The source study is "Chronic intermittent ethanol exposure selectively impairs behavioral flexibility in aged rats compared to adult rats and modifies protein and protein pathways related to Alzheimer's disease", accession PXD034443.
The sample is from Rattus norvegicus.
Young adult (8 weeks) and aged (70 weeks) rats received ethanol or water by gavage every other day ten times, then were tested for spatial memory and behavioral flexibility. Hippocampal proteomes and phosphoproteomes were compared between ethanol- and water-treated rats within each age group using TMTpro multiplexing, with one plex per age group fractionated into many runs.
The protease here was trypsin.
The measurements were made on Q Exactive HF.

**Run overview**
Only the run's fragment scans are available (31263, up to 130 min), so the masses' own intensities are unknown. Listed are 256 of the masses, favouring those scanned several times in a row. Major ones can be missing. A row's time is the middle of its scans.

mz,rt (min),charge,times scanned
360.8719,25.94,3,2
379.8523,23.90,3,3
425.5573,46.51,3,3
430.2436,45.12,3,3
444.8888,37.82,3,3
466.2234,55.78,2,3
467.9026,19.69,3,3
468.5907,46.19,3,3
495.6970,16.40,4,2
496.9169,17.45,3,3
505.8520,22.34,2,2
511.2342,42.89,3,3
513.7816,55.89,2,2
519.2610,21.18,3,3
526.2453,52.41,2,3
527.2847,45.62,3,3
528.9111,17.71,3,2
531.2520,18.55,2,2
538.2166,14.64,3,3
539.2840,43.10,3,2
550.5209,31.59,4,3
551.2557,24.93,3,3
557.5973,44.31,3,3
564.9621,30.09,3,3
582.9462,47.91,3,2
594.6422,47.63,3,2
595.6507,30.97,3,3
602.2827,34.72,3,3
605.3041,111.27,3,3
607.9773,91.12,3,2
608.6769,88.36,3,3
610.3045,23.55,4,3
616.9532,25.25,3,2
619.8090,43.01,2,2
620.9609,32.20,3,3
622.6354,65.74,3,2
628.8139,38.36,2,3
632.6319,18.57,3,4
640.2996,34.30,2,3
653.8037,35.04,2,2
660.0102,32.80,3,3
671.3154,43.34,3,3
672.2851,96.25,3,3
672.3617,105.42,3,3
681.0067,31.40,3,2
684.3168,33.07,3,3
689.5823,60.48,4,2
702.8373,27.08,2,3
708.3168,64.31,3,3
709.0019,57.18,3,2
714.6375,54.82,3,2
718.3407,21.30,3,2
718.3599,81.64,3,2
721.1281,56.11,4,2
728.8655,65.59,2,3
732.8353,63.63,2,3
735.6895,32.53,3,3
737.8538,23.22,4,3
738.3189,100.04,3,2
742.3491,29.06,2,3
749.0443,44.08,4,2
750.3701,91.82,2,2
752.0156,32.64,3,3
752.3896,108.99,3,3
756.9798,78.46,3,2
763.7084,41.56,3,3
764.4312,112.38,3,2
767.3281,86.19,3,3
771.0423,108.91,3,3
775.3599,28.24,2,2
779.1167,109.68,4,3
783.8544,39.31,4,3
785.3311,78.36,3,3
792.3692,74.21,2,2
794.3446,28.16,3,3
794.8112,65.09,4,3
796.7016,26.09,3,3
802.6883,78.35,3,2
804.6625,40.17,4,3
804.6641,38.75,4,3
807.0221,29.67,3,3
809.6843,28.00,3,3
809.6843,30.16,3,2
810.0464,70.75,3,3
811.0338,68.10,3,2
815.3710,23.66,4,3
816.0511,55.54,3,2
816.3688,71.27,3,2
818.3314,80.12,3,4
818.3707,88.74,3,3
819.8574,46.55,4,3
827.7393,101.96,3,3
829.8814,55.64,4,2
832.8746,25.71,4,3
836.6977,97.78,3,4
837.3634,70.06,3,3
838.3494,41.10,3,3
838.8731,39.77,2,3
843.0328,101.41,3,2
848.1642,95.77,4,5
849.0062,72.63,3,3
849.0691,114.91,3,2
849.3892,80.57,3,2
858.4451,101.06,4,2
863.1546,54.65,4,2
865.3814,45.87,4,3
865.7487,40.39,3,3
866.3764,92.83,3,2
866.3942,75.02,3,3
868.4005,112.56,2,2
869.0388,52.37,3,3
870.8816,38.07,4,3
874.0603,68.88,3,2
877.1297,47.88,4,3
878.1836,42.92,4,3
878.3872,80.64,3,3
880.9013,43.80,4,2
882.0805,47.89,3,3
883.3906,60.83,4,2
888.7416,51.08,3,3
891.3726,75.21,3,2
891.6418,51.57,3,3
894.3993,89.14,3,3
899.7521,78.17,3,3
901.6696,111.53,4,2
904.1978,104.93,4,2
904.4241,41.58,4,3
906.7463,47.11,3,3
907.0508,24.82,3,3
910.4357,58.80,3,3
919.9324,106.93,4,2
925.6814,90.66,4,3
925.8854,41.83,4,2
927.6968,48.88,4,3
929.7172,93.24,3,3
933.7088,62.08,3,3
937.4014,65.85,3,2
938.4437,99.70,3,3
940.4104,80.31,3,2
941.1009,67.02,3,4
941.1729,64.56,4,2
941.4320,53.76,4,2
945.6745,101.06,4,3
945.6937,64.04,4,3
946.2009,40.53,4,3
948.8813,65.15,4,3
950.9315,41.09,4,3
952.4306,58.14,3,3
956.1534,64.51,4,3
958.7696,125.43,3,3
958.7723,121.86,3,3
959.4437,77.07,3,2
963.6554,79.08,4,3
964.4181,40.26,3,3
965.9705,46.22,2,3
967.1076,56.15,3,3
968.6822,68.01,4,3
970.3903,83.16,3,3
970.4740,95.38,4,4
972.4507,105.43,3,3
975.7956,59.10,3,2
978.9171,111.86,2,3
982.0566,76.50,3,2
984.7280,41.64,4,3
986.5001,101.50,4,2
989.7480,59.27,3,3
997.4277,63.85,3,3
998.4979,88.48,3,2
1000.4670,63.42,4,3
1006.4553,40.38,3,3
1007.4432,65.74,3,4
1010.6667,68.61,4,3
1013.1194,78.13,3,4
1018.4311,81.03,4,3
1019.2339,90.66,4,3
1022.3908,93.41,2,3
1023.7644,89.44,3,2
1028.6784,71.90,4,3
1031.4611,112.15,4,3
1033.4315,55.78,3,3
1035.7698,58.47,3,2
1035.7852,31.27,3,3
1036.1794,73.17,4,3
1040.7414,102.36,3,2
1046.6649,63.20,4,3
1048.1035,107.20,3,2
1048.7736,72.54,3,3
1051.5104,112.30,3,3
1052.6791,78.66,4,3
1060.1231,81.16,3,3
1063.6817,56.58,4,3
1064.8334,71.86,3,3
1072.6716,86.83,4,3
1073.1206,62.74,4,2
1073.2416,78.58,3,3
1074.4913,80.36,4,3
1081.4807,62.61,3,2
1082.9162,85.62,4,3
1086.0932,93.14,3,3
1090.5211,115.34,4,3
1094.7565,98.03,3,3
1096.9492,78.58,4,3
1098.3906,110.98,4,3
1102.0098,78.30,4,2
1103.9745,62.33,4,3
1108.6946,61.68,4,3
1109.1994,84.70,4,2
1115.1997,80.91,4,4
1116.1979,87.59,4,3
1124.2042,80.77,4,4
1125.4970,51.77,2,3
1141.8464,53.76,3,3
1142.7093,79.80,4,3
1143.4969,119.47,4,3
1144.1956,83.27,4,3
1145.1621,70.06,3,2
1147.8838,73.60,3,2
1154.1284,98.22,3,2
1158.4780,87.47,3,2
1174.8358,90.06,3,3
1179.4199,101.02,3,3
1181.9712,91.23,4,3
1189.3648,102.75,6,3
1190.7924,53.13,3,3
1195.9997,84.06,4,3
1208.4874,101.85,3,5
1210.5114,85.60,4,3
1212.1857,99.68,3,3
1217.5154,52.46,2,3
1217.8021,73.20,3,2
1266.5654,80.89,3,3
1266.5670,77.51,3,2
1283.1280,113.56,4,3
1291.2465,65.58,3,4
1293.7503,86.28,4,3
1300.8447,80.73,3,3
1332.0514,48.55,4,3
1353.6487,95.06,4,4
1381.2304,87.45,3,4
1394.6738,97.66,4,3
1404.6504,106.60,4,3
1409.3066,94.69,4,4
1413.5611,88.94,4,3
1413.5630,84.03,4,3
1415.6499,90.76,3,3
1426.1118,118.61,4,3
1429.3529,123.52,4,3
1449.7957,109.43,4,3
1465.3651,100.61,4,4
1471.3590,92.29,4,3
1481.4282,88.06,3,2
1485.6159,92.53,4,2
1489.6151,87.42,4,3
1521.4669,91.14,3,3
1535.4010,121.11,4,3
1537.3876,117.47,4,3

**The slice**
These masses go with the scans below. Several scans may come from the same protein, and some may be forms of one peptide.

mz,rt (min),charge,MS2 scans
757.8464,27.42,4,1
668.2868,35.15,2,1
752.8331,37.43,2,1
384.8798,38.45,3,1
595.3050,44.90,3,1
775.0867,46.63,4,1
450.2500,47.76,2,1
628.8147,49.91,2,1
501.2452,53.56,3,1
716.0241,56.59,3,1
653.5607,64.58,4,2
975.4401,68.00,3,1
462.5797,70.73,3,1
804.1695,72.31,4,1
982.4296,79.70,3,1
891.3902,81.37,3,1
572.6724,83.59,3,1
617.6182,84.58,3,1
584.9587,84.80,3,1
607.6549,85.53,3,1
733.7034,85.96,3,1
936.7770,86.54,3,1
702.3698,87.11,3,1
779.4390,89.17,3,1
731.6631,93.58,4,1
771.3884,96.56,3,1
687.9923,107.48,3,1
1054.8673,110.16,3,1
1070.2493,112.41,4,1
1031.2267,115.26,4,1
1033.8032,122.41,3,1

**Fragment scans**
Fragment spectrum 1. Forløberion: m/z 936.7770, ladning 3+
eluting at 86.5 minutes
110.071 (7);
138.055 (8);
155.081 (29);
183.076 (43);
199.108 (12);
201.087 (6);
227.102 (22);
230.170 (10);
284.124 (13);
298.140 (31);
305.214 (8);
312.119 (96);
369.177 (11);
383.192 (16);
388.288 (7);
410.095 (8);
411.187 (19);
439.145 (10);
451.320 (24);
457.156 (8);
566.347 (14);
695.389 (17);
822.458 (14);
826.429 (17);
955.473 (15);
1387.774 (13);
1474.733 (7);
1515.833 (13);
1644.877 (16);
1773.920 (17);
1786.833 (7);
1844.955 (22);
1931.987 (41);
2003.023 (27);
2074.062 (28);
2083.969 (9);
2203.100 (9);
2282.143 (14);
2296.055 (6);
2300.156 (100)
Fragment annotation: 451.320 y1, 566.347 y2, 695.389 y3, 826.429 y4, 955.473 y5, 1387.774 y6, 1515.833 y7, 1644.877 y8, 1773.920 y9, 1844.955 y10, 1931.987 y11, 2003.023 y12, 2074.062 y13, 2203.100 y14, 2300.156 y15, 410.095 b3, 2282.143 y15-H2O, 183.076 b2-H3PO4, 312.119 b3-H3PO4, 411.187 b4-H3PO4, 199.108 internal-PE-CO, 201.087 internal-AE, 227.102 internal-PE, 298.140 internal-PEA, 369.177 internal-PEAA, 305.214 whole tag
Proposed peptide: (+42.01)-S(+79.97)AEVPEAASAEEQK(+304.21)EMEDK(+304.21)
Estimated confidence: near certain
Lower-ranked matches: nothing close
From: cAMP-regulated phosphoprotein 19 (Arpp19, Q712U5)

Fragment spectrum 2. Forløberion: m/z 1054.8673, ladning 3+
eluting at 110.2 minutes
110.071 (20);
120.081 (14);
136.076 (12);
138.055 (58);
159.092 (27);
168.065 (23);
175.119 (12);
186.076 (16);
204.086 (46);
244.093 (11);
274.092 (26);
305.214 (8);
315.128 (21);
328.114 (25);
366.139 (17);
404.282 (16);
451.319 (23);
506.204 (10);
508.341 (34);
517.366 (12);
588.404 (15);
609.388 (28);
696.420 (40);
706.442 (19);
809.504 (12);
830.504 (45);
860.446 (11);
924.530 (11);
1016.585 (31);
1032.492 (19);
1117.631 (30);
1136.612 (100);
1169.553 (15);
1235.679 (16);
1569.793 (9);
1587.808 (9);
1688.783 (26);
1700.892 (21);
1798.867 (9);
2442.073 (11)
Fragment annotation: 451.319 y1, 508.341 y2, 609.388 y3, 696.420 y4, 809.504 y5, 924.530 y6, 1136.612 y8, 1235.679 y9, 404.282 b1, 517.366 b2, 588.404 b3, 830.504 b6, 1016.585 b7, 1117.631 b8, 1798.867 b14, 1587.808 b13-H3PO4, 1700.892 b14-H3PO4, 244.093 internal-EN, 328.114 internal-PDD, 159.092 imm W, 305.214 whole tag
Proposed peptide: (+304.21)-VLAGGQWTGS(+79.97)TENLEVPDDISTGK(+304.21)
Estimated confidence: likely
Lower-ranked matches: (+304.21)-VLAGGQWTGST(+79.97)ENLEVPDDISTGK(+304.21) (long shot)
Positional isomers that this scan does not fully resolve.
From: Coiled coil domain containing 88A (Ccdc88a, A0ABK0LW68)

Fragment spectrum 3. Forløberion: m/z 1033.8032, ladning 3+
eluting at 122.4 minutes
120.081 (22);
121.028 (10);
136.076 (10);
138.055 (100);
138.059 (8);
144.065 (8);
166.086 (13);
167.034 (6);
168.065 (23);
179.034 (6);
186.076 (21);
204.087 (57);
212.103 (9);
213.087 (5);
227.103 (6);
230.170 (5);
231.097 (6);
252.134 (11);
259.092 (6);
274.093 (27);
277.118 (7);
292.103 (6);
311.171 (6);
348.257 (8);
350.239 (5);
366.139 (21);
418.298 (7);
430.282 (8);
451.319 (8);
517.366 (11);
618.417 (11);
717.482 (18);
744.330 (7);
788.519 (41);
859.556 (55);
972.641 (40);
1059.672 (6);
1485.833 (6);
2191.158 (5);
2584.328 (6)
Fragment annotation: 166.086 y1, 418.298 b1, 517.366 b2, 618.417 b3, 717.482 b4, 788.519 b5, 859.556 b6, 972.641 b7, 1059.672 b8, 277.118 y2-H2O, 1485.833 b12-H3PO4, 311.171 internal-PNV, 120.081 imm F
Proposed peptide: (+304.21)-IVTVAAISQDS(+79.97)NPAT(+79.97)PNVSTNMEEF
Estimated confidence: long shot
Lower-ranked matches: (+304.21)-IVTVAAISQDSNPAT(+79.97)PNVS(+79.97)TNMEEF (long shot); (+304.21)-IVTVAAISQDS(+79.97)NPATPNVS(+79.97)TNMEEF (long shot); (+304.21)-IVTVAAISQDSNPAT(+79.97)PNVST(+79.97)NMEEF (long shot)
Positional isomers that this scan does not fully resolve.
From: RCG21090 (Sp4, F7FMI9), if the peptide is right

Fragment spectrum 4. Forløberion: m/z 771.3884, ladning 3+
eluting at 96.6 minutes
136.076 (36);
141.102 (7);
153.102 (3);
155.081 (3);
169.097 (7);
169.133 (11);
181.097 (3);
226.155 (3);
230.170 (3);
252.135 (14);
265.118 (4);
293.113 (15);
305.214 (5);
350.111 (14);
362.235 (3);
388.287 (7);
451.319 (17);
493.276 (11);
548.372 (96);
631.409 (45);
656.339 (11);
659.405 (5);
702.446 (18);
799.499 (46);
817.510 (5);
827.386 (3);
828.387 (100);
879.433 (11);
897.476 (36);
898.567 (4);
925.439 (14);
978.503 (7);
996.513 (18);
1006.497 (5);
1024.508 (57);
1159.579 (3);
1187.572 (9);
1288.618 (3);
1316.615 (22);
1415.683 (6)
Fragment annotation: 451.319 y1, 548.372 y2, 897.476 y5, 362.235 b1, 493.276 b2, 656.339 b3, 828.387 b5, 925.439 b6, 1024.508 b7, 1187.572 b8, 1316.615 b9, 1415.683 b10, 631.409 y3-H3PO4, 702.446 y4-H3PO4, 799.499 y5-H3PO4, 898.567 y6-H3PO4, 1006.497 b7-H2O, 996.513 a7, 1159.579 a8, 1288.618 a9, 141.102 internal-PA-CO, 155.081 internal-GP, 169.097 internal-PA, 265.118 internal-YE-CO, 293.113 internal-YE, 350.111 internal-PAT(+79.97), 136.076 imm Y, 305.214 whole tag
Proposed peptide: (+304.21)-GMYDGPVYEVPAT(+79.97)PK(+304.21)
Estimated confidence: near certain
Lower-ranked matches: nothing close
From: Dihydropyrimidinase-related protein 1 (Crmp1, Q62950)

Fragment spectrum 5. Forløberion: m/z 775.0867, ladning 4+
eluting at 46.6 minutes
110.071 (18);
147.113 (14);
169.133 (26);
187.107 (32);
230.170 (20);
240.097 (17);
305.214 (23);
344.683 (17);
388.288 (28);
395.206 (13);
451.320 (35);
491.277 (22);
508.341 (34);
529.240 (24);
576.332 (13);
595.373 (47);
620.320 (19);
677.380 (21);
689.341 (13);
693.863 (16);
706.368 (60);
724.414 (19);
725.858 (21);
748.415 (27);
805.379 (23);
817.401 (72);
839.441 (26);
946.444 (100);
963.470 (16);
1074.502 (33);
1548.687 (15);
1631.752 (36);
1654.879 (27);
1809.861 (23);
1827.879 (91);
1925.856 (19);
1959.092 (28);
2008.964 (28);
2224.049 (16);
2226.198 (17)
Fragment annotation: 451.320 y1, 508.341 y2, 595.373 y3, 724.414 y4, 839.441 y5, 1925.856 y14, 491.277 b2, 620.320 b3, 1631.752 y12-H3PO4, 1827.879 y14-H3PO4, 689.341 b4-H3PO4, 817.401 b5-H3PO4, 946.444 b6-H3PO4, 1074.502 b7-H3PO4, 187.107 internal-VS, 110.071 imm H, 305.214 whole tag
Proposed peptide: (+304.21)-GEES(+79.97)QEQPVSDS(+79.97)HQQQDESGK(+304.21)
Estimated confidence: likely
Lower-ranked matches: (+304.21)-GEES(+79.97)QEQPVS(+79.97)DSHQQQDESGK(+304.21) (long shot)
Positional isomers that this scan does not fully resolve.
From: SPARC-like protein 1 (Sparcl1, P24054)

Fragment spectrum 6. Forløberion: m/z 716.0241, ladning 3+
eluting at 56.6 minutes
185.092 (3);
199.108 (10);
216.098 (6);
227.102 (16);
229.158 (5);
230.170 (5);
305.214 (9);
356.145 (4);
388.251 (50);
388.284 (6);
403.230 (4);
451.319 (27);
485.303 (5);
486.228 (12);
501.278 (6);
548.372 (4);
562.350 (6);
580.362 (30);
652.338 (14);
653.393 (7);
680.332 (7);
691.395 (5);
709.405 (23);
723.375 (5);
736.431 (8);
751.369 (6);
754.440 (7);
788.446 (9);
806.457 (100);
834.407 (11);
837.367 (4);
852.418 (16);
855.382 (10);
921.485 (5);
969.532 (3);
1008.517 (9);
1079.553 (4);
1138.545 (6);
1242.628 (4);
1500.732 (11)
Fragment annotation: 451.319 y1, 580.362 y2, 709.405 y3, 806.457 y4, 921.485 y5, 1008.517 y6, 1079.553 y7, 486.228 b1, 680.332 b3, 751.369 b4, 852.418 b5, 1138.545 b8, 562.350 y2-H2O, 691.395 y3-H2O, 788.446 y4-H2O, 485.303 b2-H3PO4, 653.393 b4-H3PO4, 754.440 b5-H3PO4, 834.407 b5-H2O, 969.532 b7-H3PO4, 1242.628 b10-H3PO4, 652.338 a3, 723.375 a4, 199.108 internal-PE-CO, 216.098 internal-SQ, 227.102 internal-PE, 356.145 internal-PEE, 305.214 whole tag
Proposed peptide: (+304.21)-T(+79.97)PPATSQASDPEEK(+304.21)
Estimated confidence: near certain
Lower-ranked matches: nothing close
From: Purkinje cell protein 4-like 1 (Pcp4l1, A0A8I6AUS6)

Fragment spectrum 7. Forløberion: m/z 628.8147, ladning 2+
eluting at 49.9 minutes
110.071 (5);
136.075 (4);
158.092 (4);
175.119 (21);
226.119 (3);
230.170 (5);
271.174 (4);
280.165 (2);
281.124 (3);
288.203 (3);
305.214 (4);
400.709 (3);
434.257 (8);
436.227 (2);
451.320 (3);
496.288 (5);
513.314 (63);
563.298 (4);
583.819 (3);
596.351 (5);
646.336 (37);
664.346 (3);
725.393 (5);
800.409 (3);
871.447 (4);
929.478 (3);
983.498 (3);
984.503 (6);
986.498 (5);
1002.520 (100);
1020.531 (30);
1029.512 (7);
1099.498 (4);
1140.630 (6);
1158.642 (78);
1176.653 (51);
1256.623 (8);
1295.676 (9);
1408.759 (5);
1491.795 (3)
Fragment annotation: 175.119 y1, 288.203 y2, 513.314 y5, 434.257 b1, 563.298 b2, 158.092 y1-NH3, 271.174 y2-NH3, 496.288 y5-NH3, 596.351 y6-H3PO4, 725.393 y7-H3PO4, 646.336 b3-H3PO4, 800.409 b5-H3PO4, 871.447 b6-H3PO4, 1256.623 parent, 226.119 internal-PGA, 305.214 whole tag
Proposed peptide: (+304.21)-EET(+79.97)PGALR
Estimated confidence: near certain
Lower-ranked matches: nothing close
From: Rab3 GTPase-activating protein non-catalytic subunit (Rab3gap2, Q5U1Z0)

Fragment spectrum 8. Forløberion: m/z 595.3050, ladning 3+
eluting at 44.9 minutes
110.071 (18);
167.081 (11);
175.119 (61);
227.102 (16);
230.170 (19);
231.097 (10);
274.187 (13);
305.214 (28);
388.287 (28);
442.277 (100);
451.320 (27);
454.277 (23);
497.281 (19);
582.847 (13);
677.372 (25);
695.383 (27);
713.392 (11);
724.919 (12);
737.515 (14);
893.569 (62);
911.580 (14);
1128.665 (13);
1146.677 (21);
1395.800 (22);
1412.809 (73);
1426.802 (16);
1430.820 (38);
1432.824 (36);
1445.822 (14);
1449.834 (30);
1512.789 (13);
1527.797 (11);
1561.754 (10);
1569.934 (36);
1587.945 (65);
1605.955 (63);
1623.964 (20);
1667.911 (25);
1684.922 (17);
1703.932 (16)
Fragment annotation: 175.119 y1, 274.187 y2, 442.277 y4, 737.515 b1, 695.383 y7-H3PO4, 893.569 b3-H3PO4, 305.214 whole tag
Proposed peptide: (+304.21)-K(+304.21)SS(+79.97)PSS(+79.97)PAVR
Estimated confidence: likely
Lower-ranked matches: (+304.21)-K(+304.21)SS(+79.97)PS(+79.97)SPAVR (long shot); (+304.21)-K(+304.21)S(+79.97)SPSS(+79.97)PAVR (long shot); (+304.21)-K(+304.21)SSPS(+79.97)S(+79.97)PAVR (long shot)
Positional isomers that this scan does not fully resolve.
From: Trafficking protein particle complex subunit 14 (Trappc14, A0A0G2KAX2)

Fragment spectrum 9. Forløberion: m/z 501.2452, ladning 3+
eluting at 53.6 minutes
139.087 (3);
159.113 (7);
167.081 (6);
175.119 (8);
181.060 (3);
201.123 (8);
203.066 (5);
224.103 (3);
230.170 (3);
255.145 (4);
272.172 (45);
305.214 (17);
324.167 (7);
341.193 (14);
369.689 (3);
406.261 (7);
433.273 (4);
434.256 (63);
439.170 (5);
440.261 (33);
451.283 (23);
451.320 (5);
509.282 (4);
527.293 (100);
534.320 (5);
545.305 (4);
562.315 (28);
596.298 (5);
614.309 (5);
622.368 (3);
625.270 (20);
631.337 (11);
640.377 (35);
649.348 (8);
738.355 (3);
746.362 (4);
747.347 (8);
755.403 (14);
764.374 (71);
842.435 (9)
Fragment annotation: 175.119 y1, 272.172 y2, 439.170 y3, 625.270 y5, 738.355 y6, 434.256 b1, 562.315 b2, 649.348 b3, 764.374 b4, 255.145 y2-NH3, 341.193 y3-H3PO4, 440.261 y4-H3PO4, 527.293 y5-H3PO4, 640.377 y6-H3PO4, 755.403 y7-H3PO4, 842.435 y8-H3PO4, 631.337 b3-H2O, 746.362 b4-H2O, 747.347 b4-NH3, 406.261 a1, 534.320 a2, 201.123 internal-IS, 203.066 internal-SD, 305.214 whole tag
Proposed peptide: (+304.21)-EQSDISVS(+79.97)PR
Estimated confidence: near certain
Lower-ranked matches: nothing close
From: RCG21720, isoform CRA_b (rCG_21720, A6J132)

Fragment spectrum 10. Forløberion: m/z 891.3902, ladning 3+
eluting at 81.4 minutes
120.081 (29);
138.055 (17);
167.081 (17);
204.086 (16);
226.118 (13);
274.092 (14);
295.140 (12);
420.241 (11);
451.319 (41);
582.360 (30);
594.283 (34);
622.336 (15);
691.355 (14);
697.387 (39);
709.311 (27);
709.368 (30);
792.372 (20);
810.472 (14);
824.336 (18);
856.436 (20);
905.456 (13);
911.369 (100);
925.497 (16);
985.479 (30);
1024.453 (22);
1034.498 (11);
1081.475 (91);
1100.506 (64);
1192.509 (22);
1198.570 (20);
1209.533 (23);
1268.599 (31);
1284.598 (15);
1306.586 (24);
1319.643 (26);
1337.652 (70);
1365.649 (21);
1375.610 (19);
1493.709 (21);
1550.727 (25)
Fragment annotation: 594.283 y6, 709.311 y7, 824.336 y8, 911.369 y9, 1024.453 y10, 1081.475 y11, 1209.533 y12, 1306.586 y13, 420.241 b1, 622.336 b3, 709.368 b4, 856.436 b5, 985.479 b6, 1100.506 b7, 1192.509 y12-NH3, 1375.610 y14-H3PO4, 691.355 b4-H2O, 1268.599 b9-H3PO4, 1365.649 b10-H3PO4, 1493.709 b11-H3PO4, 1550.727 b12-H3PO4, 226.118 internal-PQ, 120.081 imm F
Proposed peptide: (+304.21)-DTTSFEDVS(+79.97)PQGISDDSSTGSR
Estimated confidence: near certain
Lower-ranked matches: nothing close
From: Coiled coil domain containing 88A (Ccdc88a, A0ABK0LW68)

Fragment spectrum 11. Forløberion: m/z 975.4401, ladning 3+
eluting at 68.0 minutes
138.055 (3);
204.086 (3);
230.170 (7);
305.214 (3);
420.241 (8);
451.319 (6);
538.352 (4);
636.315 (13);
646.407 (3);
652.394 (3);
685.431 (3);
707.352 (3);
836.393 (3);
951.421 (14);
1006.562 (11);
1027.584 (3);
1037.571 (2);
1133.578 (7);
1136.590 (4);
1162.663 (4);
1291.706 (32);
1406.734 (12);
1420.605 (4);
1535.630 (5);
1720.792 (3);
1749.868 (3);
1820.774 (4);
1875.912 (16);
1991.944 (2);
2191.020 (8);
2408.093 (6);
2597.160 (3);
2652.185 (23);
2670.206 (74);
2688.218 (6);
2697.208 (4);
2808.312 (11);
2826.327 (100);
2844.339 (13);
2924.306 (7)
Fragment annotation: 451.319 y1, 538.352 y2, 652.394 y3, 1006.562 y6, 1162.663 y7, 1291.706 y8, 1406.734 y9, 1749.868 y12, 420.241 b1, 636.315 b3, 707.352 b4, 836.393 b5, 951.421 b6, 1875.912 y14-H3PO4, 2191.020 y17-H3PO4, 1420.605 b11-H3PO4, 1535.630 b12-H3PO4, 1820.774 b14-H3PO4, 2924.306 parent, 305.214 whole tag
Proposed peptide: (+304.21)-DTDAEDGS(+79.97)EVDDERPAWNSK(+304.21)
Estimated confidence: near certain
Lower-ranked matches: nothing close
From: Sodium-dependent neutral amino acid transporter B(0)AT2 (Slc6a15, Q08469)

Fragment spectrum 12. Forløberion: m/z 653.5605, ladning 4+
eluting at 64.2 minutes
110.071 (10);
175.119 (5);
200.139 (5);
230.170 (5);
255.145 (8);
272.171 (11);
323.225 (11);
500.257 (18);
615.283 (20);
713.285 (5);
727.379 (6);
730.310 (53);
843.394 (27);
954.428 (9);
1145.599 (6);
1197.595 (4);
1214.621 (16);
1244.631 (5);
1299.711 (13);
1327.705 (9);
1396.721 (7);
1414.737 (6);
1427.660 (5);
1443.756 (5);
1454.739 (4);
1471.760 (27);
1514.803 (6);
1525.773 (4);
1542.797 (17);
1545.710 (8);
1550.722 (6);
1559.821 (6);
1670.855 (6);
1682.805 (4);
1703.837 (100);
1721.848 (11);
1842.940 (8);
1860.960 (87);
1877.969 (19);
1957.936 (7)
Fragment annotation: 175.119 y1, 272.171 y2, 500.257 y4, 615.283 y5, 730.310 y6, 843.394 y7, 1145.599 b7, 255.145 y2-NH3, 713.285 y6-NH3, 954.428 y8-NH3, 1214.621 b8-H3PO4, 1327.705 b9-H3PO4, 1414.737 b10-H3PO4, 1471.760 b11-H3PO4, 1542.797 b12-H3PO4, 1670.855 b13-H3PO4, 110.071 imm H
Proposed peptide: (+304.21)-NLHQSNFS(+79.97)LSGAQIDDNNPR
Estimated confidence: likely
Lower-ranked matches: (+304.21)-NLHQSNFSLS(+79.97)GAQIDDNNPR (long shot); (+304.21)-NLHQS(+79.97)NFSLSGAQIDDNNPR (long shot)
Positional isomers that this scan does not fully resolve.
From: Dihydropyrimidinase-related protein 1 (Crmp1, Q62950)

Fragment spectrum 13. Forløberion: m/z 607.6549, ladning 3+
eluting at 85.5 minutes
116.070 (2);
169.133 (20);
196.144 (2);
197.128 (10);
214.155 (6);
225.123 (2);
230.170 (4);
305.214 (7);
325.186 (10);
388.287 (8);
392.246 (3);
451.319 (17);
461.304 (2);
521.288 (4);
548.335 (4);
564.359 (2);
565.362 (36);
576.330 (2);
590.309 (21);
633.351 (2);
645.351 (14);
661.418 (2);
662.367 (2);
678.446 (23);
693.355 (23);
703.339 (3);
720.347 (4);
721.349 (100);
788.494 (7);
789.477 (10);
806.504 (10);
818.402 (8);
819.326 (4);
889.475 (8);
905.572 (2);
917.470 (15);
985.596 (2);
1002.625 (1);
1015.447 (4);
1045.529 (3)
Fragment annotation: 451.319 y1, 565.362 y2, 678.446 y3, 806.504 y4, 905.572 y5, 1002.625 y6, 392.246 b1, 521.288 b2, 819.326 b4, 1015.447 b6, 548.335 y2-NH3, 661.418 y3-NH3, 788.494 y4-H2O, 789.477 y4-NH3, 985.596 y6-NH3, 590.309 b3-H3PO4, 721.349 b4-H3PO4, 818.402 b5-H3PO4, 917.470 b6-H3PO4, 1045.529 b7-H3PO4, 169.133 internal-PV-CO, 197.128 internal-PV, 325.186 internal-PVQ, 305.214 whole tag
Proposed peptide: (+304.21)-SES(+79.97)MPVQLNK(+304.21)
Estimated confidence: near certain
Lower-ranked matches: nothing close
From: TBC1 domain family member 5 (Tbc1d5, A0A0G2K712)

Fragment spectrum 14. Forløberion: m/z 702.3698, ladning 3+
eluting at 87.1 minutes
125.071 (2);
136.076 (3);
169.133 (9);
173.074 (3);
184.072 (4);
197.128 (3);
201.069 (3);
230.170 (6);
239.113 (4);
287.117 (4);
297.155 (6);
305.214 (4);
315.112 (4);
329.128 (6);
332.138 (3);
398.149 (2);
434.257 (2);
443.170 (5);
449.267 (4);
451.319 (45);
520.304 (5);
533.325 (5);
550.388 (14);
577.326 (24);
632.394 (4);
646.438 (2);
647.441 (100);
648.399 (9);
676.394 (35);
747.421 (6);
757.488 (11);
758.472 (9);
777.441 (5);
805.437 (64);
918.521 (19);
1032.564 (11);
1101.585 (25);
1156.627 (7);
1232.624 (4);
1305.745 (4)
Fragment annotation: 451.319 y1, 550.388 y2, 647.441 y3, 449.267 b2, 520.304 b3, 577.326 b4, 676.394 b5, 805.437 b6, 918.521 b7, 1032.564 b8, 757.488 y4-H2O, 758.472 y4-NH3, 1101.585 b9-H3PO4, 1232.624 b10-H3PO4, 648.399 a5, 777.441 a6, 169.133 internal-PV-CO, 197.128 internal-PV, 305.214 whole tag
Proposed peptide: (+304.21)-GSAGVELNS(+79.97)MQPVK(+304.21)
Estimated confidence: near certain
Lower-ranked matches: nothing close
From: Solute carrier family 2, facilitated glucose transporter member 3 (Slc2a3, Q07647)

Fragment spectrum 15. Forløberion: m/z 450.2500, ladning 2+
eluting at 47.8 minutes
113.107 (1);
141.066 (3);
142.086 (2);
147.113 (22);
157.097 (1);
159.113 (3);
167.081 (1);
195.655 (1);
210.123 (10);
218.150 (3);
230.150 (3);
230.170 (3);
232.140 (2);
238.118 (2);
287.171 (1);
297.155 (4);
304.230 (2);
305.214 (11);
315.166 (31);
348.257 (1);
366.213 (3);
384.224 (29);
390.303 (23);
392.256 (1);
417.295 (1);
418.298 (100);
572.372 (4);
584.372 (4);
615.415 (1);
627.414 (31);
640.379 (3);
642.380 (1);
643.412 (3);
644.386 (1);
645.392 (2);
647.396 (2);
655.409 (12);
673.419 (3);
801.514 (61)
Fragment annotation: no ion series assigned
Proposed peptide: none found

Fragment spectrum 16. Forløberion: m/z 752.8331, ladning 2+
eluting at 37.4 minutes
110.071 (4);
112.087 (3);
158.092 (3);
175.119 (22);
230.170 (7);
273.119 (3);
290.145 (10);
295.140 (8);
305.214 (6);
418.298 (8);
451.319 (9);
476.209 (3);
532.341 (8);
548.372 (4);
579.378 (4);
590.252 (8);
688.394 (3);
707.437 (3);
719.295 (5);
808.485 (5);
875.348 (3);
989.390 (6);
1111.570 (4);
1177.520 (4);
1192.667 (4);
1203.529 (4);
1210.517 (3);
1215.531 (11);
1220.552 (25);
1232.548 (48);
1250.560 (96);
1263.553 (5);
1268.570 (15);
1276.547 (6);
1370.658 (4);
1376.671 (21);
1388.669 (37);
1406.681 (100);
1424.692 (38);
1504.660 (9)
Fragment annotation: 175.119 y1, 290.145 y2, 476.209 y4, 590.252 y5, 719.295 y6, 418.298 b1, 532.341 b2, 1215.531 b8, 158.092 y1-NH3, 273.119 y2-NH3, 875.348 y8-H3PO4, 989.390 y9-H3PO4, 688.394 b4-H3PO4, 1504.660 parent, 112.087 imm R-NH3, 305.214 whole tag
Proposed peptide: (+304.21)-LNSS(+79.97)ENGEDR
Estimated confidence: toss-up
Lower-ranked matches: (+304.21)-LNS(+79.97)SENGEDR (toss-up)
Positional isomers that this scan does not fully resolve.
From: RCG21720, isoform CRA_b (rCG_21720, A6J132)

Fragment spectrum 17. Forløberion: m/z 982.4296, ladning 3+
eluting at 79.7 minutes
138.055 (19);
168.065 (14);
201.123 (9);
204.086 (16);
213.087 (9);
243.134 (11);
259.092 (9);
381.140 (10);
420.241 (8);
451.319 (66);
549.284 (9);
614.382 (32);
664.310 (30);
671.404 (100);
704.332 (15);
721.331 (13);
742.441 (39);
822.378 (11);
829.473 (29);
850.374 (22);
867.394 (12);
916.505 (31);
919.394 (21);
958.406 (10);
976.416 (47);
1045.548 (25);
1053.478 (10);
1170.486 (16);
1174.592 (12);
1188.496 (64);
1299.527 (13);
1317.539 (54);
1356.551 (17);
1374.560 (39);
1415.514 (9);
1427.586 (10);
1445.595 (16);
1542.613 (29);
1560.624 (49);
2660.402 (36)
Fragment annotation: 451.319 y1, 614.382 y2, 671.404 y3, 742.441 y4, 829.473 y5, 916.505 y6, 1045.548 y7, 1174.592 y8, 420.241 b1, 549.284 b2, 664.310 b3, 721.331 b4, 850.374 b5, 1415.514 b10, 919.394 b6-H3PO4, 1188.496 b9-H3PO4, 1317.539 b10-H3PO4, 1374.560 b11-H3PO4, 1445.595 b12-H3PO4, 1560.624 b13-H3PO4, 822.378 a5, 976.416 parent-H2O^3+, 213.087 internal-PD, 243.134 internal-LE, 259.092 internal-EE
Proposed peptide: (+304.21)-DEDGES(+79.97)GPDEGADLEESSAGYK(+304.21)
Estimated confidence: near certain
Lower-ranked matches: nothing close
From: Histone deacetylase (Hdac5, A0A8I6G4R8)

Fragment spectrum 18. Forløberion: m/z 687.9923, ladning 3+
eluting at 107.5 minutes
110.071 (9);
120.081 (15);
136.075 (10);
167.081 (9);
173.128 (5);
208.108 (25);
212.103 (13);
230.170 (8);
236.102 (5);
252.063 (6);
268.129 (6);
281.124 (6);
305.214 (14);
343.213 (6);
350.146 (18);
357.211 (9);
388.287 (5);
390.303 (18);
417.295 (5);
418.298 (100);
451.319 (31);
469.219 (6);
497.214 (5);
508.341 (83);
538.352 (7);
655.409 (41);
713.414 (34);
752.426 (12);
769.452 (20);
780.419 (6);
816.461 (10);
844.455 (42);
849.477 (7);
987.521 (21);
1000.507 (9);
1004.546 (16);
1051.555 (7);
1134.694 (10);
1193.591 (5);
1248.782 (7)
Fragment annotation: 451.319 y1, 508.341 y2, 655.409 y3, 769.452 y4, 418.298 b1, 752.426 y4-NH3, 849.477 y5-NH3, 713.414 b4-H3PO4, 844.455 b5-H3PO4, 390.303 a1, 212.103 internal-PN, 120.081 imm F, 305.214 whole tag
Proposed peptide: (+304.21)-IPS(+79.97)EMSS(+79.97)PNFGK(+304.21)
Estimated confidence: very likely
Lower-ranked matches: (+304.21)-IPS(+79.97)EMS(+79.97)SPNFGK(+304.21) (long shot)
Positional isomers that this scan does not fully resolve.
From: Sodium-dependent neutral amino acid transporter B(0)AT2 (Slc6a15, Q08469)

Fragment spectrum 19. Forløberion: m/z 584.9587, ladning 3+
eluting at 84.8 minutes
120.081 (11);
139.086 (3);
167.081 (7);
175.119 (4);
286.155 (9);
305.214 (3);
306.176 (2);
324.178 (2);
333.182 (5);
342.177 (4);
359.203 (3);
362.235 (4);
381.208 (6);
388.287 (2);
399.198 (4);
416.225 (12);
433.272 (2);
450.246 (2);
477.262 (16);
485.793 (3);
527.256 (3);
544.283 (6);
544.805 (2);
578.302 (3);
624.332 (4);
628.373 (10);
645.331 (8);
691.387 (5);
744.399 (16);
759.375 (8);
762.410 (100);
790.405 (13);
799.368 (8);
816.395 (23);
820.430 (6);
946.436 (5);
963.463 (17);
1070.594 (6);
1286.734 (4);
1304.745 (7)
Fragment annotation: 175.119 y1, 359.203 y3, 416.225 y4, 544.283 y5, 645.331 y6, 759.375 y7, 816.395 y8, 963.463 y9, 362.235 b1, 477.262 b2, 624.332 b3, 790.405 b5, 342.177 y3-NH3, 399.198 y4-NH3, 527.256 y5-NH3, 799.368 y8-NH3, 946.436 y9-NH3, 762.410 a5, 139.086 internal-S(-18.01)P-CO, 167.081 internal-S(-18.01)P, 120.081 imm F, 305.214 whole tag
Proposed peptide: (+304.21)-GDFS(-18.01)PFGNTQGPSR
Estimated confidence: very likely
Lower-ranked matches: nothing close
From: Rab3 GTPase-activating protein non-catalytic subunit (Rab3gap2, Q5U1Z0)

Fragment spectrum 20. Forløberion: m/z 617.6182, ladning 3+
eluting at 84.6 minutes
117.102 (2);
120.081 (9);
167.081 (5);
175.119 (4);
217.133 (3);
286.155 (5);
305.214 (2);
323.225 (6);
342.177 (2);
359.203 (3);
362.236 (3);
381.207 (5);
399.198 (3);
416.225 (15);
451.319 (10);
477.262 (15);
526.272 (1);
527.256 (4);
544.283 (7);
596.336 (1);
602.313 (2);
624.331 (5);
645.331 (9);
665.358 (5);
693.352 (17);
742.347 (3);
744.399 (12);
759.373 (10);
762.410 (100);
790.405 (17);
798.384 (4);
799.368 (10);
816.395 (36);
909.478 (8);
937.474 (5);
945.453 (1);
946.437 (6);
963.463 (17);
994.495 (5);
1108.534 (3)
Compared with scan 19, this peptide measures about 97.98 Da heavier. The peaks in common include scan 19's y1, y3, y4, y5, y6, y7, y8 and y9.
Fragment annotation: 175.119 y1, 359.203 y3, 416.225 y4, 544.283 y5, 645.331 y6, 759.373 y7, 816.395 y8, 963.463 y9, 362.236 b1, 477.262 b2, 624.331 b3, 342.177 y3-NH3, 399.198 y4-NH3, 526.272 y5-H2O, 527.256 y5-NH3, 742.347 y7-NH3, 798.384 y8-H2O, 799.368 y8-NH3, 945.453 y9-H2O, 946.437 y9-NH3, 693.352 b4-H3PO4, 790.405 b5-H3PO4, 937.474 b6-H3PO4, 994.495 b7-H3PO4, 1108.534 b8-H3PO4, 596.336 a3, 120.081 imm F, 305.214 whole tag
Proposed peptide: (+304.21)-GDFS(+79.97)PFGNTQGPSR
Estimated confidence: near certain
Lower-ranked matches: nothing close
From: Rab3 GTPase-activating protein non-catalytic subunit (Rab3gap2, Q5U1Z0)

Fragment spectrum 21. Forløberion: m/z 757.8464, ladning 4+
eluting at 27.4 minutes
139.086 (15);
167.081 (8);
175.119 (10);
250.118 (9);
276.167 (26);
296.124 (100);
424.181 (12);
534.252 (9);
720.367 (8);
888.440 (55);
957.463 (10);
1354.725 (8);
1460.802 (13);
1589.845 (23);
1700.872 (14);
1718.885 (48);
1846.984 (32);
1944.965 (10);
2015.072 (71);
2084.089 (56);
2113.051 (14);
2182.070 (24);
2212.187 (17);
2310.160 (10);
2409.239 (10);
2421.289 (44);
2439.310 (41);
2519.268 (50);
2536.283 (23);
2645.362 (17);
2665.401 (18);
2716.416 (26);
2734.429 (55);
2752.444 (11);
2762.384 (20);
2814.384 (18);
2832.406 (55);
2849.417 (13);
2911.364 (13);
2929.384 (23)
Fragment annotation: no ion series assigned
Proposed peptide: no confident match

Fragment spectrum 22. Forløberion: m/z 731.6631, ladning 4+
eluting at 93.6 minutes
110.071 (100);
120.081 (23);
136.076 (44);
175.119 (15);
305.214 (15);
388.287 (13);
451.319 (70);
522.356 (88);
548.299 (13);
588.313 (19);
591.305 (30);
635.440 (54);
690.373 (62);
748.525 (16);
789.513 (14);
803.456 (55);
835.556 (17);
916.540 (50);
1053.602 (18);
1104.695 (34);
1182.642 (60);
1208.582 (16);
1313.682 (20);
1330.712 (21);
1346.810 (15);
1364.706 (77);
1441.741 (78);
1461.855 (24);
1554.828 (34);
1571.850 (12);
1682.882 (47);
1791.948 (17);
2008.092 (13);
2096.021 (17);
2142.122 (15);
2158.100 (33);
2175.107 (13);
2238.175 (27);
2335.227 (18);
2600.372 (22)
Fragment annotation: 451.319 y1, 522.356 y2, 635.440 y3, 748.525 y4, 835.556 y5, 1104.695 y8, 2008.092 y15, 591.305 b3, 690.373 b4, 803.456 b5, 916.540 b6, 1053.602 b7, 1182.642 b8, 1313.682 b9, 1441.741 b10, 1554.828 b11, 1682.882 b12, 2158.100 b17-H2O, 110.071 imm H, 305.214 whole tag
Proposed peptide: (+304.21)-DGNVLLHEMQIQHPTASLIAK(+304.21)
Estimated confidence: toss-up
Lower-ranked matches: (+304.21)-DGNVLLHEMQIQHPTASIIAK(+304.21) (long shot)
The I/L forms fit the peaks equally well.
From: T-complex protein 1 subunit zeta (Cct6a, F7ELS2)

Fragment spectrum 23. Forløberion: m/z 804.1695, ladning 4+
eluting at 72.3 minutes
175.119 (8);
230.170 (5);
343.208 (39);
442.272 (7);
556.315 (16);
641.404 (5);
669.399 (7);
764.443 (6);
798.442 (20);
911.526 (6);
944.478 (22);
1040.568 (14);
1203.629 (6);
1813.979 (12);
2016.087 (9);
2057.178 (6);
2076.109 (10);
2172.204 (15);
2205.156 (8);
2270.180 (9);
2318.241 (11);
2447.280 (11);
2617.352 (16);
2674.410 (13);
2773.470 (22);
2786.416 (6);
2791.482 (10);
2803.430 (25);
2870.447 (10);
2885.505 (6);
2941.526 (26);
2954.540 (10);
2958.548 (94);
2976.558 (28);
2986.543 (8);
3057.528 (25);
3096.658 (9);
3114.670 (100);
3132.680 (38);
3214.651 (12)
Fragment annotation: 175.119 y1, 343.208 y3, 944.478 y10, 442.272 b1, 556.315 b2, 669.399 b3, 798.442 b4, 911.526 b5, 1040.568 b6, 1203.629 b7, 2270.180 b13, 1813.979 y15-H3PO4, 2076.109 y17-H3PO4, 2205.156 y18-H3PO4, 2318.241 y19-H3PO4, 2447.280 y20-H3PO4, 2674.410 y22-H3PO4, 2057.178 b12-H3PO4, 2172.204 b13-H3PO4, 2773.470 b20-H3PO4, 641.404 a3
Proposed peptide: (+304.21)-HNIEIEYVPRK(+304.21)S(+79.97)DAGISSADAPR
Estimated confidence: near certain
Lower-ranked matches: nothing close
From: Leucine rich repeat neuronal 6A, isoform CRA_a (Lingo1, A6J4R0)

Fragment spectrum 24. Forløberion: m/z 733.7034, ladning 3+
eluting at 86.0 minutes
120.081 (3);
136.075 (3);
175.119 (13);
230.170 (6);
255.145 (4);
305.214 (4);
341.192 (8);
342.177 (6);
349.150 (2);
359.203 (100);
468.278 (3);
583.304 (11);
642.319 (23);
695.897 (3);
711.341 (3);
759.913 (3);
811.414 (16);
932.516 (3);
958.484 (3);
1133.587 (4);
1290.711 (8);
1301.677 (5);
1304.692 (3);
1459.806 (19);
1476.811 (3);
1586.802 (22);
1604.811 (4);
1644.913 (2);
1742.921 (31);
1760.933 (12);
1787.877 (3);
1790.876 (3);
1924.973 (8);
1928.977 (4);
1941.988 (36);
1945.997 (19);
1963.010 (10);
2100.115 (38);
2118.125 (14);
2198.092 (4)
Fragment annotation: 175.119 y1, 359.203 y3, 642.319 y6, 468.278 b1, 583.304 b2, 811.414 b4, 958.484 b5, 695.897 b6^2+, 341.192 y3-H2O, 342.177 y3-NH3, 711.341 y7-H3PO4, 1290.711 y9-H3PO4, 759.913 y11-H3PO4^2+, 1459.806 b7-H3PO4, 1742.921 b10-H3PO4, 120.081 imm F, 136.075 imm Y, 305.214 whole tag
Proposed peptide: (+304.21)-YDLDFK(+304.21)S(+79.97)PADPSR
Estimated confidence: near certain
Lower-ranked matches: nothing close
From: Gamma-enolase (Eno2, P07323)

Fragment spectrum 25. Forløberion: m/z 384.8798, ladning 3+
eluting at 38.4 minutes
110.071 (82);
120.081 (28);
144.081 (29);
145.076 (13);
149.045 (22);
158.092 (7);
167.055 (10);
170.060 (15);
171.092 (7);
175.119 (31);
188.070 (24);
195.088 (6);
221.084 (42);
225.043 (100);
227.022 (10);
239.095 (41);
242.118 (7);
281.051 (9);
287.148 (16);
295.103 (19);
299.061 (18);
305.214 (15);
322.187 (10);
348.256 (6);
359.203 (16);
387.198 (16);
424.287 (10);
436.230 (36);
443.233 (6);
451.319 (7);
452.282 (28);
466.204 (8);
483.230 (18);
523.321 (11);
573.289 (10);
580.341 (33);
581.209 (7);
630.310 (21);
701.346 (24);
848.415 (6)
Fragment annotation: 175.119 y1, 322.187 y2, 436.230 y3, 573.289 y4, 287.148 y4^2+, 630.310 y5, 701.346 y6, 452.282 b1, 523.321 b2, 580.341 b3, 359.203 b4^2+, 158.092 y1-NH3, 424.287 a1, 195.088 internal-GH, 110.071 imm H, 120.081 imm F, 305.214 whole tag
Proposed peptide: (+304.21)-FAGHNFR
Estimated confidence: near certain
Lower-ranked matches: nothing close
From: Gamma-enolase (Eno2, P07323)

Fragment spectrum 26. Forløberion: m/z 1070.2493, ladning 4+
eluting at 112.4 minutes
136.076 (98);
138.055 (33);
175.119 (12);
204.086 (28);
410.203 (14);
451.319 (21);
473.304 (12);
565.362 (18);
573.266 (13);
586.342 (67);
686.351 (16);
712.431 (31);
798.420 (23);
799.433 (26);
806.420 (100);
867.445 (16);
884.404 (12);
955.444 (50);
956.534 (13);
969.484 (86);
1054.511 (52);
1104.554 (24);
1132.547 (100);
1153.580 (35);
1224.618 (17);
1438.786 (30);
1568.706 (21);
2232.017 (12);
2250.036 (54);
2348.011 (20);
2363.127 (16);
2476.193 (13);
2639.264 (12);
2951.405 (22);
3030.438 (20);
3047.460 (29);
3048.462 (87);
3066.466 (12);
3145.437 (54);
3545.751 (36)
Fragment annotation: 175.119 y1, 586.342 y5, 798.420 y7, 2348.011 y21, 806.420 b5, 969.484 b6, 1132.547 b7, 867.445 y8-H3PO4, 1568.706 y15-H3PO4, 2250.036 y21-H3PO4, 2363.127 y22-H3PO4, 2476.193 y23-H3PO4, 2639.264 y24-H3PO4, 2951.405 y27-H3PO4, 3048.462 y28-H3PO4, 1104.554 a7, 410.203 internal-PPSQ, 573.266 internal-PPSQY, 686.351 internal-PPSQYL, 136.076 imm Y
Proposed peptide: (+304.21)-ESGLDYYPPSQYLLPVLEQDGAENSQDS(+79.97)PDGPTRR
Estimated confidence: very likely
Lower-ranked matches: nothing close
From: E3 ubiquitin-protein ligase LRSAM1 (Lrsam1, A0A8I6AEY5)

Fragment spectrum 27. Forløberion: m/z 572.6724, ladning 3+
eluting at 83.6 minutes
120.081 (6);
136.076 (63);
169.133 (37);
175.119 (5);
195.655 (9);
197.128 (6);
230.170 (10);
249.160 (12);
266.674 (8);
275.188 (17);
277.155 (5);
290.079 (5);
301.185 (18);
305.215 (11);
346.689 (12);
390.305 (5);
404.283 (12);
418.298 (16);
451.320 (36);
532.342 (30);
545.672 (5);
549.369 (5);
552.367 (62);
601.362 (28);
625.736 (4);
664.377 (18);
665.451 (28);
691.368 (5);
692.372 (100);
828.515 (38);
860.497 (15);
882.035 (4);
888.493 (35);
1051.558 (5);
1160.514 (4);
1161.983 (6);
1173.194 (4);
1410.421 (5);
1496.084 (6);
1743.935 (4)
Fragment annotation: 451.320 y1, 552.367 y2, 665.451 y3, 828.515 y4, 418.298 b1, 532.342 b2, 692.372 b3, 888.493 b5, 1051.558 b6, 390.305 a1, 664.377 a3, 860.497 a5, 169.133 internal-PV-CO, 197.128 internal-PV, 249.160 internal-YI-CO, 277.155 internal-YI, 136.076 imm Y, 305.215 whole tag
Proposed peptide: (+304.21)-INC(+57.02)PVYITK(+304.21)
Estimated confidence: near certain
Lower-ranked matches: nothing close
From: Dihydropyrimidinase-related protein 1 (Crmp1, Q62950)

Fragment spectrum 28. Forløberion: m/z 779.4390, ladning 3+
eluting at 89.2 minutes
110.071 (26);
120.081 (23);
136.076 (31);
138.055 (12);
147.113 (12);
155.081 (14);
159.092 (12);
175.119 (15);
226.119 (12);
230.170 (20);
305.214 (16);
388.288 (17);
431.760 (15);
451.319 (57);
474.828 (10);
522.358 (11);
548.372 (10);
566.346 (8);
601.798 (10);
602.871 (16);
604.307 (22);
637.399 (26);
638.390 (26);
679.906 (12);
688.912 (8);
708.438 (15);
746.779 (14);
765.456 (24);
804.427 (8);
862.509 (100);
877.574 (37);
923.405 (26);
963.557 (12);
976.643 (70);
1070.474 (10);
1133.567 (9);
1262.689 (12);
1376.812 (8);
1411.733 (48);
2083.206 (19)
Fragment annotation: 451.319 y1, 637.399 y2, 708.438 y3, 765.456 y4, 862.509 y5, 431.760 y5^2+, 963.557 y6, 1262.689 y9, 877.574 b3-H3PO4, 976.643 b4-H3PO4, 602.871 b6-H3PO4^2+, 638.390 b7-H3PO4^2+, 1376.812 b8-H3PO4, 688.912 b8-H3PO4^2+, 746.779 parent-H3PO4^3+, 155.081 internal-PG, 226.119 internal-PGA, 159.092 imm W, 305.214 whole tag
Proposed peptide: (+304.21)-K(+304.21)AS(+79.97)VPMATPGAWK(+304.21)
Estimated confidence: near certain
Lower-ranked matches: nothing close
From: Supervillin (Svil, A0A8I6GFU3)

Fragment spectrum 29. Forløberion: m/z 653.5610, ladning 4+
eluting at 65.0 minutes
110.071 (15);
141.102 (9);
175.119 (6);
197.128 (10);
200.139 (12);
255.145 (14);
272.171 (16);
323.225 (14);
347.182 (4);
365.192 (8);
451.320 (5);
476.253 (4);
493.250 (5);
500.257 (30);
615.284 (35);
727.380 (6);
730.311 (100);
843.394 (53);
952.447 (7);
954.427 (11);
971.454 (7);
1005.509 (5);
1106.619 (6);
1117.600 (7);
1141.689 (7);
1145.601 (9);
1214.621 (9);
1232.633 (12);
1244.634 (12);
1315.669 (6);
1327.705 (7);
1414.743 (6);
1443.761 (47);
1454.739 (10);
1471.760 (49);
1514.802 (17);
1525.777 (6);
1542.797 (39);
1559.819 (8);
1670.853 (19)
Fragment annotation: 175.119 y1, 272.171 y2, 500.257 y4, 615.284 y5, 730.311 y6, 843.394 y7, 971.454 y8, 1145.601 b7, 1232.633 b8, 255.145 y2-NH3, 954.427 y8-NH3, 1214.621 b8-H2O, 1327.705 b9-H2O, 1414.743 b10-H3PO4, 1471.760 b11-H3PO4, 1542.797 b12-H3PO4, 1670.853 b13-H3PO4, 1117.600 a7, 110.071 imm H
Proposed peptide: (+304.21)-NLHQSNFSLS(+79.97)GAQIDDNNPR
Estimated confidence: likely
Lower-ranked matches: (+304.21)-NLHQSNFS(+79.97)LSGAQIDDNNPR (long shot)
Positional isomers that this scan does not fully resolve.
From: Dihydropyrimidinase-related protein 1 (Crmp1, Q62950)

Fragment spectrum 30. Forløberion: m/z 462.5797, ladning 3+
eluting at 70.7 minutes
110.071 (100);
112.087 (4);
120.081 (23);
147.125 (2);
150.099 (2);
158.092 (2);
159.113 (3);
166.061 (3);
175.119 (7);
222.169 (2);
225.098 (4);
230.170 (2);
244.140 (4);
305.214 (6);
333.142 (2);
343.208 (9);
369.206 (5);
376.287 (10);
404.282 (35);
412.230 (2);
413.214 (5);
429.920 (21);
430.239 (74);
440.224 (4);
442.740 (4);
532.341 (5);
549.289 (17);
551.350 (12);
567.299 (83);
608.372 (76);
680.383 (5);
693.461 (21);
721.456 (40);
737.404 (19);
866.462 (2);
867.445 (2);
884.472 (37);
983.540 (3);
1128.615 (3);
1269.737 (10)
Fragment annotation: 175.119 y1, 333.142 y5^2+, 404.282 b1, 551.350 b2, 608.372 b3, 721.456 b4, 158.092 y1-NH3, 244.140 y2-H3PO4, 343.208 y3-H3PO4, 430.239 y4-H3PO4, 567.299 y5-H3PO4, 680.383 y6-H3PO4, 737.404 y7-H3PO4, 369.206 y7-H3PO4^2+, 884.472 y8-H3PO4, 442.740 y8-H3PO4^2+, 376.287 a1, 693.461 a4, 429.920 parent-H3PO4^3+, 225.098 internal-HS, 110.071 imm H, 112.087 imm R-NH3, 120.081 imm F, 305.214 whole tag
Proposed peptide: (+304.21)-VFGLHSVS(+79.97)R
Estimated confidence: near certain
Lower-ranked matches: nothing close
From: Dihydropyrimidinase-related protein 1 (Crmp1, Q62950)

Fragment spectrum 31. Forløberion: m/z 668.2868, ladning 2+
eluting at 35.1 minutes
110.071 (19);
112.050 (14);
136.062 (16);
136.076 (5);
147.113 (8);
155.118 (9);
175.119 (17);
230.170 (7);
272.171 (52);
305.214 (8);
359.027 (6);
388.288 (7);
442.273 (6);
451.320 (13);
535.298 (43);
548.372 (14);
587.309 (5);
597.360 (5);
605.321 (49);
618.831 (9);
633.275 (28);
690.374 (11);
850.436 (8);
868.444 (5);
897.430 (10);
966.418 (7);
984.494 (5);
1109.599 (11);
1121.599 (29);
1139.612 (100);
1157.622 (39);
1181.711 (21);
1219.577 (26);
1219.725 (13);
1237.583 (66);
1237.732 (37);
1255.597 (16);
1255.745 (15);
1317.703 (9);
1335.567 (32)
Fragment annotation: 175.119 y1, 272.171 y2, 633.275 y5, 535.298 y5-H3PO4, 605.321 b4-H3PO4, 966.418 b7-H3PO4, 1335.567 parent, 305.214 whole tag
Proposed peptide: (+304.21)-SGSS(+79.97)PPS(+79.97)PR
Estimated confidence: likely
Lower-ranked matches: (+304.21)-S(+79.97)GSSPPS(+79.97)PR (long shot)
Positional isomers that this scan does not fully resolve.
From: Syntabulin (Sybu, A0A8I6A508)

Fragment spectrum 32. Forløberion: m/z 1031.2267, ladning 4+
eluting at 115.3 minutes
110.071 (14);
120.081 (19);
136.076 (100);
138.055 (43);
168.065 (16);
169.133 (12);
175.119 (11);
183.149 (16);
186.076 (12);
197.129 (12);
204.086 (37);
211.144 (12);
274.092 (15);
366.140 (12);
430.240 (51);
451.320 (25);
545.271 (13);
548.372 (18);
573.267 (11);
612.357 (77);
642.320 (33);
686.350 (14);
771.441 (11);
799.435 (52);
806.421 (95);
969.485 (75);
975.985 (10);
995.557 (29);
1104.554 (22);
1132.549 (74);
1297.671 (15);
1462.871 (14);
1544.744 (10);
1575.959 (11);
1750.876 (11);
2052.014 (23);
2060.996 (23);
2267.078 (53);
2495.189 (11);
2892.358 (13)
Fragment annotation: 175.119 y1, 430.240 y4, 545.271 y5, 642.320 y6, 806.421 b5, 969.485 b6, 1132.549 b7, 2892.358 y27-H3PO4, 1104.554 a7, 169.133 internal-PV-CO, 183.149 internal-LP-CO, 197.129 internal-PV, 211.144 internal-LP, 573.267 internal-PPSQY, 686.350 internal-PPSQYL, 136.076 imm Y
Proposed peptide: (+304.21)-ESGLDYYPPSQYLLPVLEQDGAENSQDS(+79.97)PDGPTR
Estimated confidence: toss-up
Lower-ranked matches: (+304.21)-ESGLDYYPPSQY(+79.97)LLPVLEQDGAENSQDSPDGPTR (long shot)
Positional isomers that this scan does not fully resolve.
From: E3 ubiquitin-protein ligase LRSAM1 (Lrsam1, A0A8I6AEY5), if the peptide is right

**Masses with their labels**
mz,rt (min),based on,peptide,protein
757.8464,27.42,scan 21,not assigned,-
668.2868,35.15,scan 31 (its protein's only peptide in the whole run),(+304.21)-SGSS(+79.97)PPS(+79.97)PR (site uncertain),Sybu (rests on one peptide)
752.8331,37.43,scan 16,(+304.21)-LNSS(+79.97)ENGEDR (site uncertain),"RCG21720, isoform CRA_b (A6J132)"
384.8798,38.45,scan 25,(+304.21)-FAGHNFR,Eno2
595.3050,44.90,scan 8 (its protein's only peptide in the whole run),(+304.21)-K(+304.21)SS(+79.97)PSS(+79.97)PAVR (site uncertain),Trappc14 (rests on one peptide)
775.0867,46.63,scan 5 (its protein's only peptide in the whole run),(+304.21)-GEES(+79.97)QEQPVSDS(+79.97)HQQQDESGK(+304.21) (site uncertain),Sparcl1 (rests on one peptide)
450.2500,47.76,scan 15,not assigned,-
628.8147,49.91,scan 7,(+304.21)-EET(+79.97)PGALR,Rab3gap2
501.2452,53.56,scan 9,(+304.21)-EQSDISVS(+79.97)PR,"RCG21720, isoform CRA_b (A6J132)"
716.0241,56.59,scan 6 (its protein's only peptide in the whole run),(+304.21)-T(+79.97)PPATSQASDPEEK(+304.21),Pcp4l1 (rests on one peptide)
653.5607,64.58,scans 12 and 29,(+304.21)-NLHQSNFSLS(+79.97)GAQIDDNNPR (site uncertain),Crmp1
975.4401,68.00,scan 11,(+304.21)-DTDAEDGS(+79.97)EVDDERPAWNSK(+304.21),Slc6a15
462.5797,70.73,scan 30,(+304.21)-VFGLHSVS(+79.97)R,Crmp1
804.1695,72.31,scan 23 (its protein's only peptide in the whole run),(+304.21)-HNIEIEYVPRK(+304.21)S(+79.97)DAGISSADAPR,Lingo1 (rests on one peptide)
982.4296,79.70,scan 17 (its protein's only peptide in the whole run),(+304.21)-DEDGES(+79.97)GPDEGADLEESSAGYK(+304.21),Hdac5 (rests on one peptide)
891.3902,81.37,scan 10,(+304.21)-DTTSFEDVS(+79.97)PQGISDDSSTGSR,Ccdc88a
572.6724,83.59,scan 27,(+304.21)-INC(+57.02)PVYITK(+304.21),Crmp1
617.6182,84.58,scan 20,(+304.21)-GDFS(+79.97)PFGNTQGPSR,Rab3gap2
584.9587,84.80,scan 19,(+304.21)-GDFS(-18.01)PFGNTQGPSR,Rab3gap2
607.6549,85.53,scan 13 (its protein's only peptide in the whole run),(+304.21)-SES(+79.97)MPVQLNK(+304.21),Tbc1d5 (rests on one peptide)
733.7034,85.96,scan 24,(+304.21)-YDLDFK(+304.21)S(+79.97)PADPSR,Eno2
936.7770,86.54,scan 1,(+42.01)-S(+79.97)AEVPEAASAEEQK(+304.21)EMEDK(+304.21),Arpp19
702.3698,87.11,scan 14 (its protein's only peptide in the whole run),(+304.21)-GSAGVELNS(+79.97)MQPVK(+304.21),Slc2a3 (rests on one peptide)
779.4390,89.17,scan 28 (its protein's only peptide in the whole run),(+304.21)-K(+304.21)AS(+79.97)VPMATPGAWK(+304.21),Svil (rests on one peptide)
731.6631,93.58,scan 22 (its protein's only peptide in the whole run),(+304.21)-DGNVLLHEMQIQHPTASLIAK(+304.21) (I or L uncertain),Cct6a (rests on one peptide)
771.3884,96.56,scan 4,(+304.21)-GMYDGPVYEVPAT(+79.97)PK(+304.21),Crmp1
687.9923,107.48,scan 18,(+304.21)-IPS(+79.97)EMSS(+79.97)PNFGK(+304.21) (site uncertain),Slc6a15
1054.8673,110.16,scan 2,(+304.21)-VLAGGQWTGS(+79.97)TENLEVPDDISTGK(+304.21) (site uncertain),Ccdc88a
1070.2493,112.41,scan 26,(+304.21)-ESGLDYYPPSQYLLPVLEQDGAENSQDS(+79.97)PDGPTRR,Lrsam1
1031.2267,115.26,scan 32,(+304.21)-ESGLDYYPPSQYLLPVLEQDGAENSQDS(+79.97)PDGPTR (only a guess),"Lrsam1, if the peptide is right"
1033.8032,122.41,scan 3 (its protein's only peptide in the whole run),(+304.21)-IVTVAAISQDS(+79.97)NPAT(+79.97)PNVSTNMEEF (only a guess),"Sp4, if the peptide is right (rests on one peptide)"

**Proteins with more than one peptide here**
- Scans 2 and 10: 2 peptides of Coiled coil domain containing 88A (Ccdc88a, A0ABK0LW68). These scans cover residues 1500-1523 and 1559-1580 of its 2016 residues.
- Scans 4, 12, 27, 29 and 30: 4 peptides of Dihydropyrimidinase-related protein 1 (Crmp1, Q62950). These scans cover residues 246-254, 488-511 and 533-552 of its 572 residues.
- Scans 7, 19 and 20: 2 peptides of Rab3 GTPase-activating protein non-catalytic subunit (Rab3gap2, Q5U1Z0). These scans cover residues 27-34 and 445-458 of its 1386 residues.
- Scans 9 and 16: 2 peptides of RCG21720, isoform CRA_b (rCG_21720, A6J132). These scans cover residues 25-34 and 102-111 of its 248 residues.
- Scans 11 and 18: 2 peptides of Sodium-dependent neutral amino acid transporter B(0)AT2 (Slc6a15, Q08469). These scans cover residues 48-67 and 681-692 of its 729 residues.
- Scans 24 and 25: 2 peptides of Gamma-enolase (Eno2, P07323). These scans cover residues 257-269 and 423-429 of its 434 residues.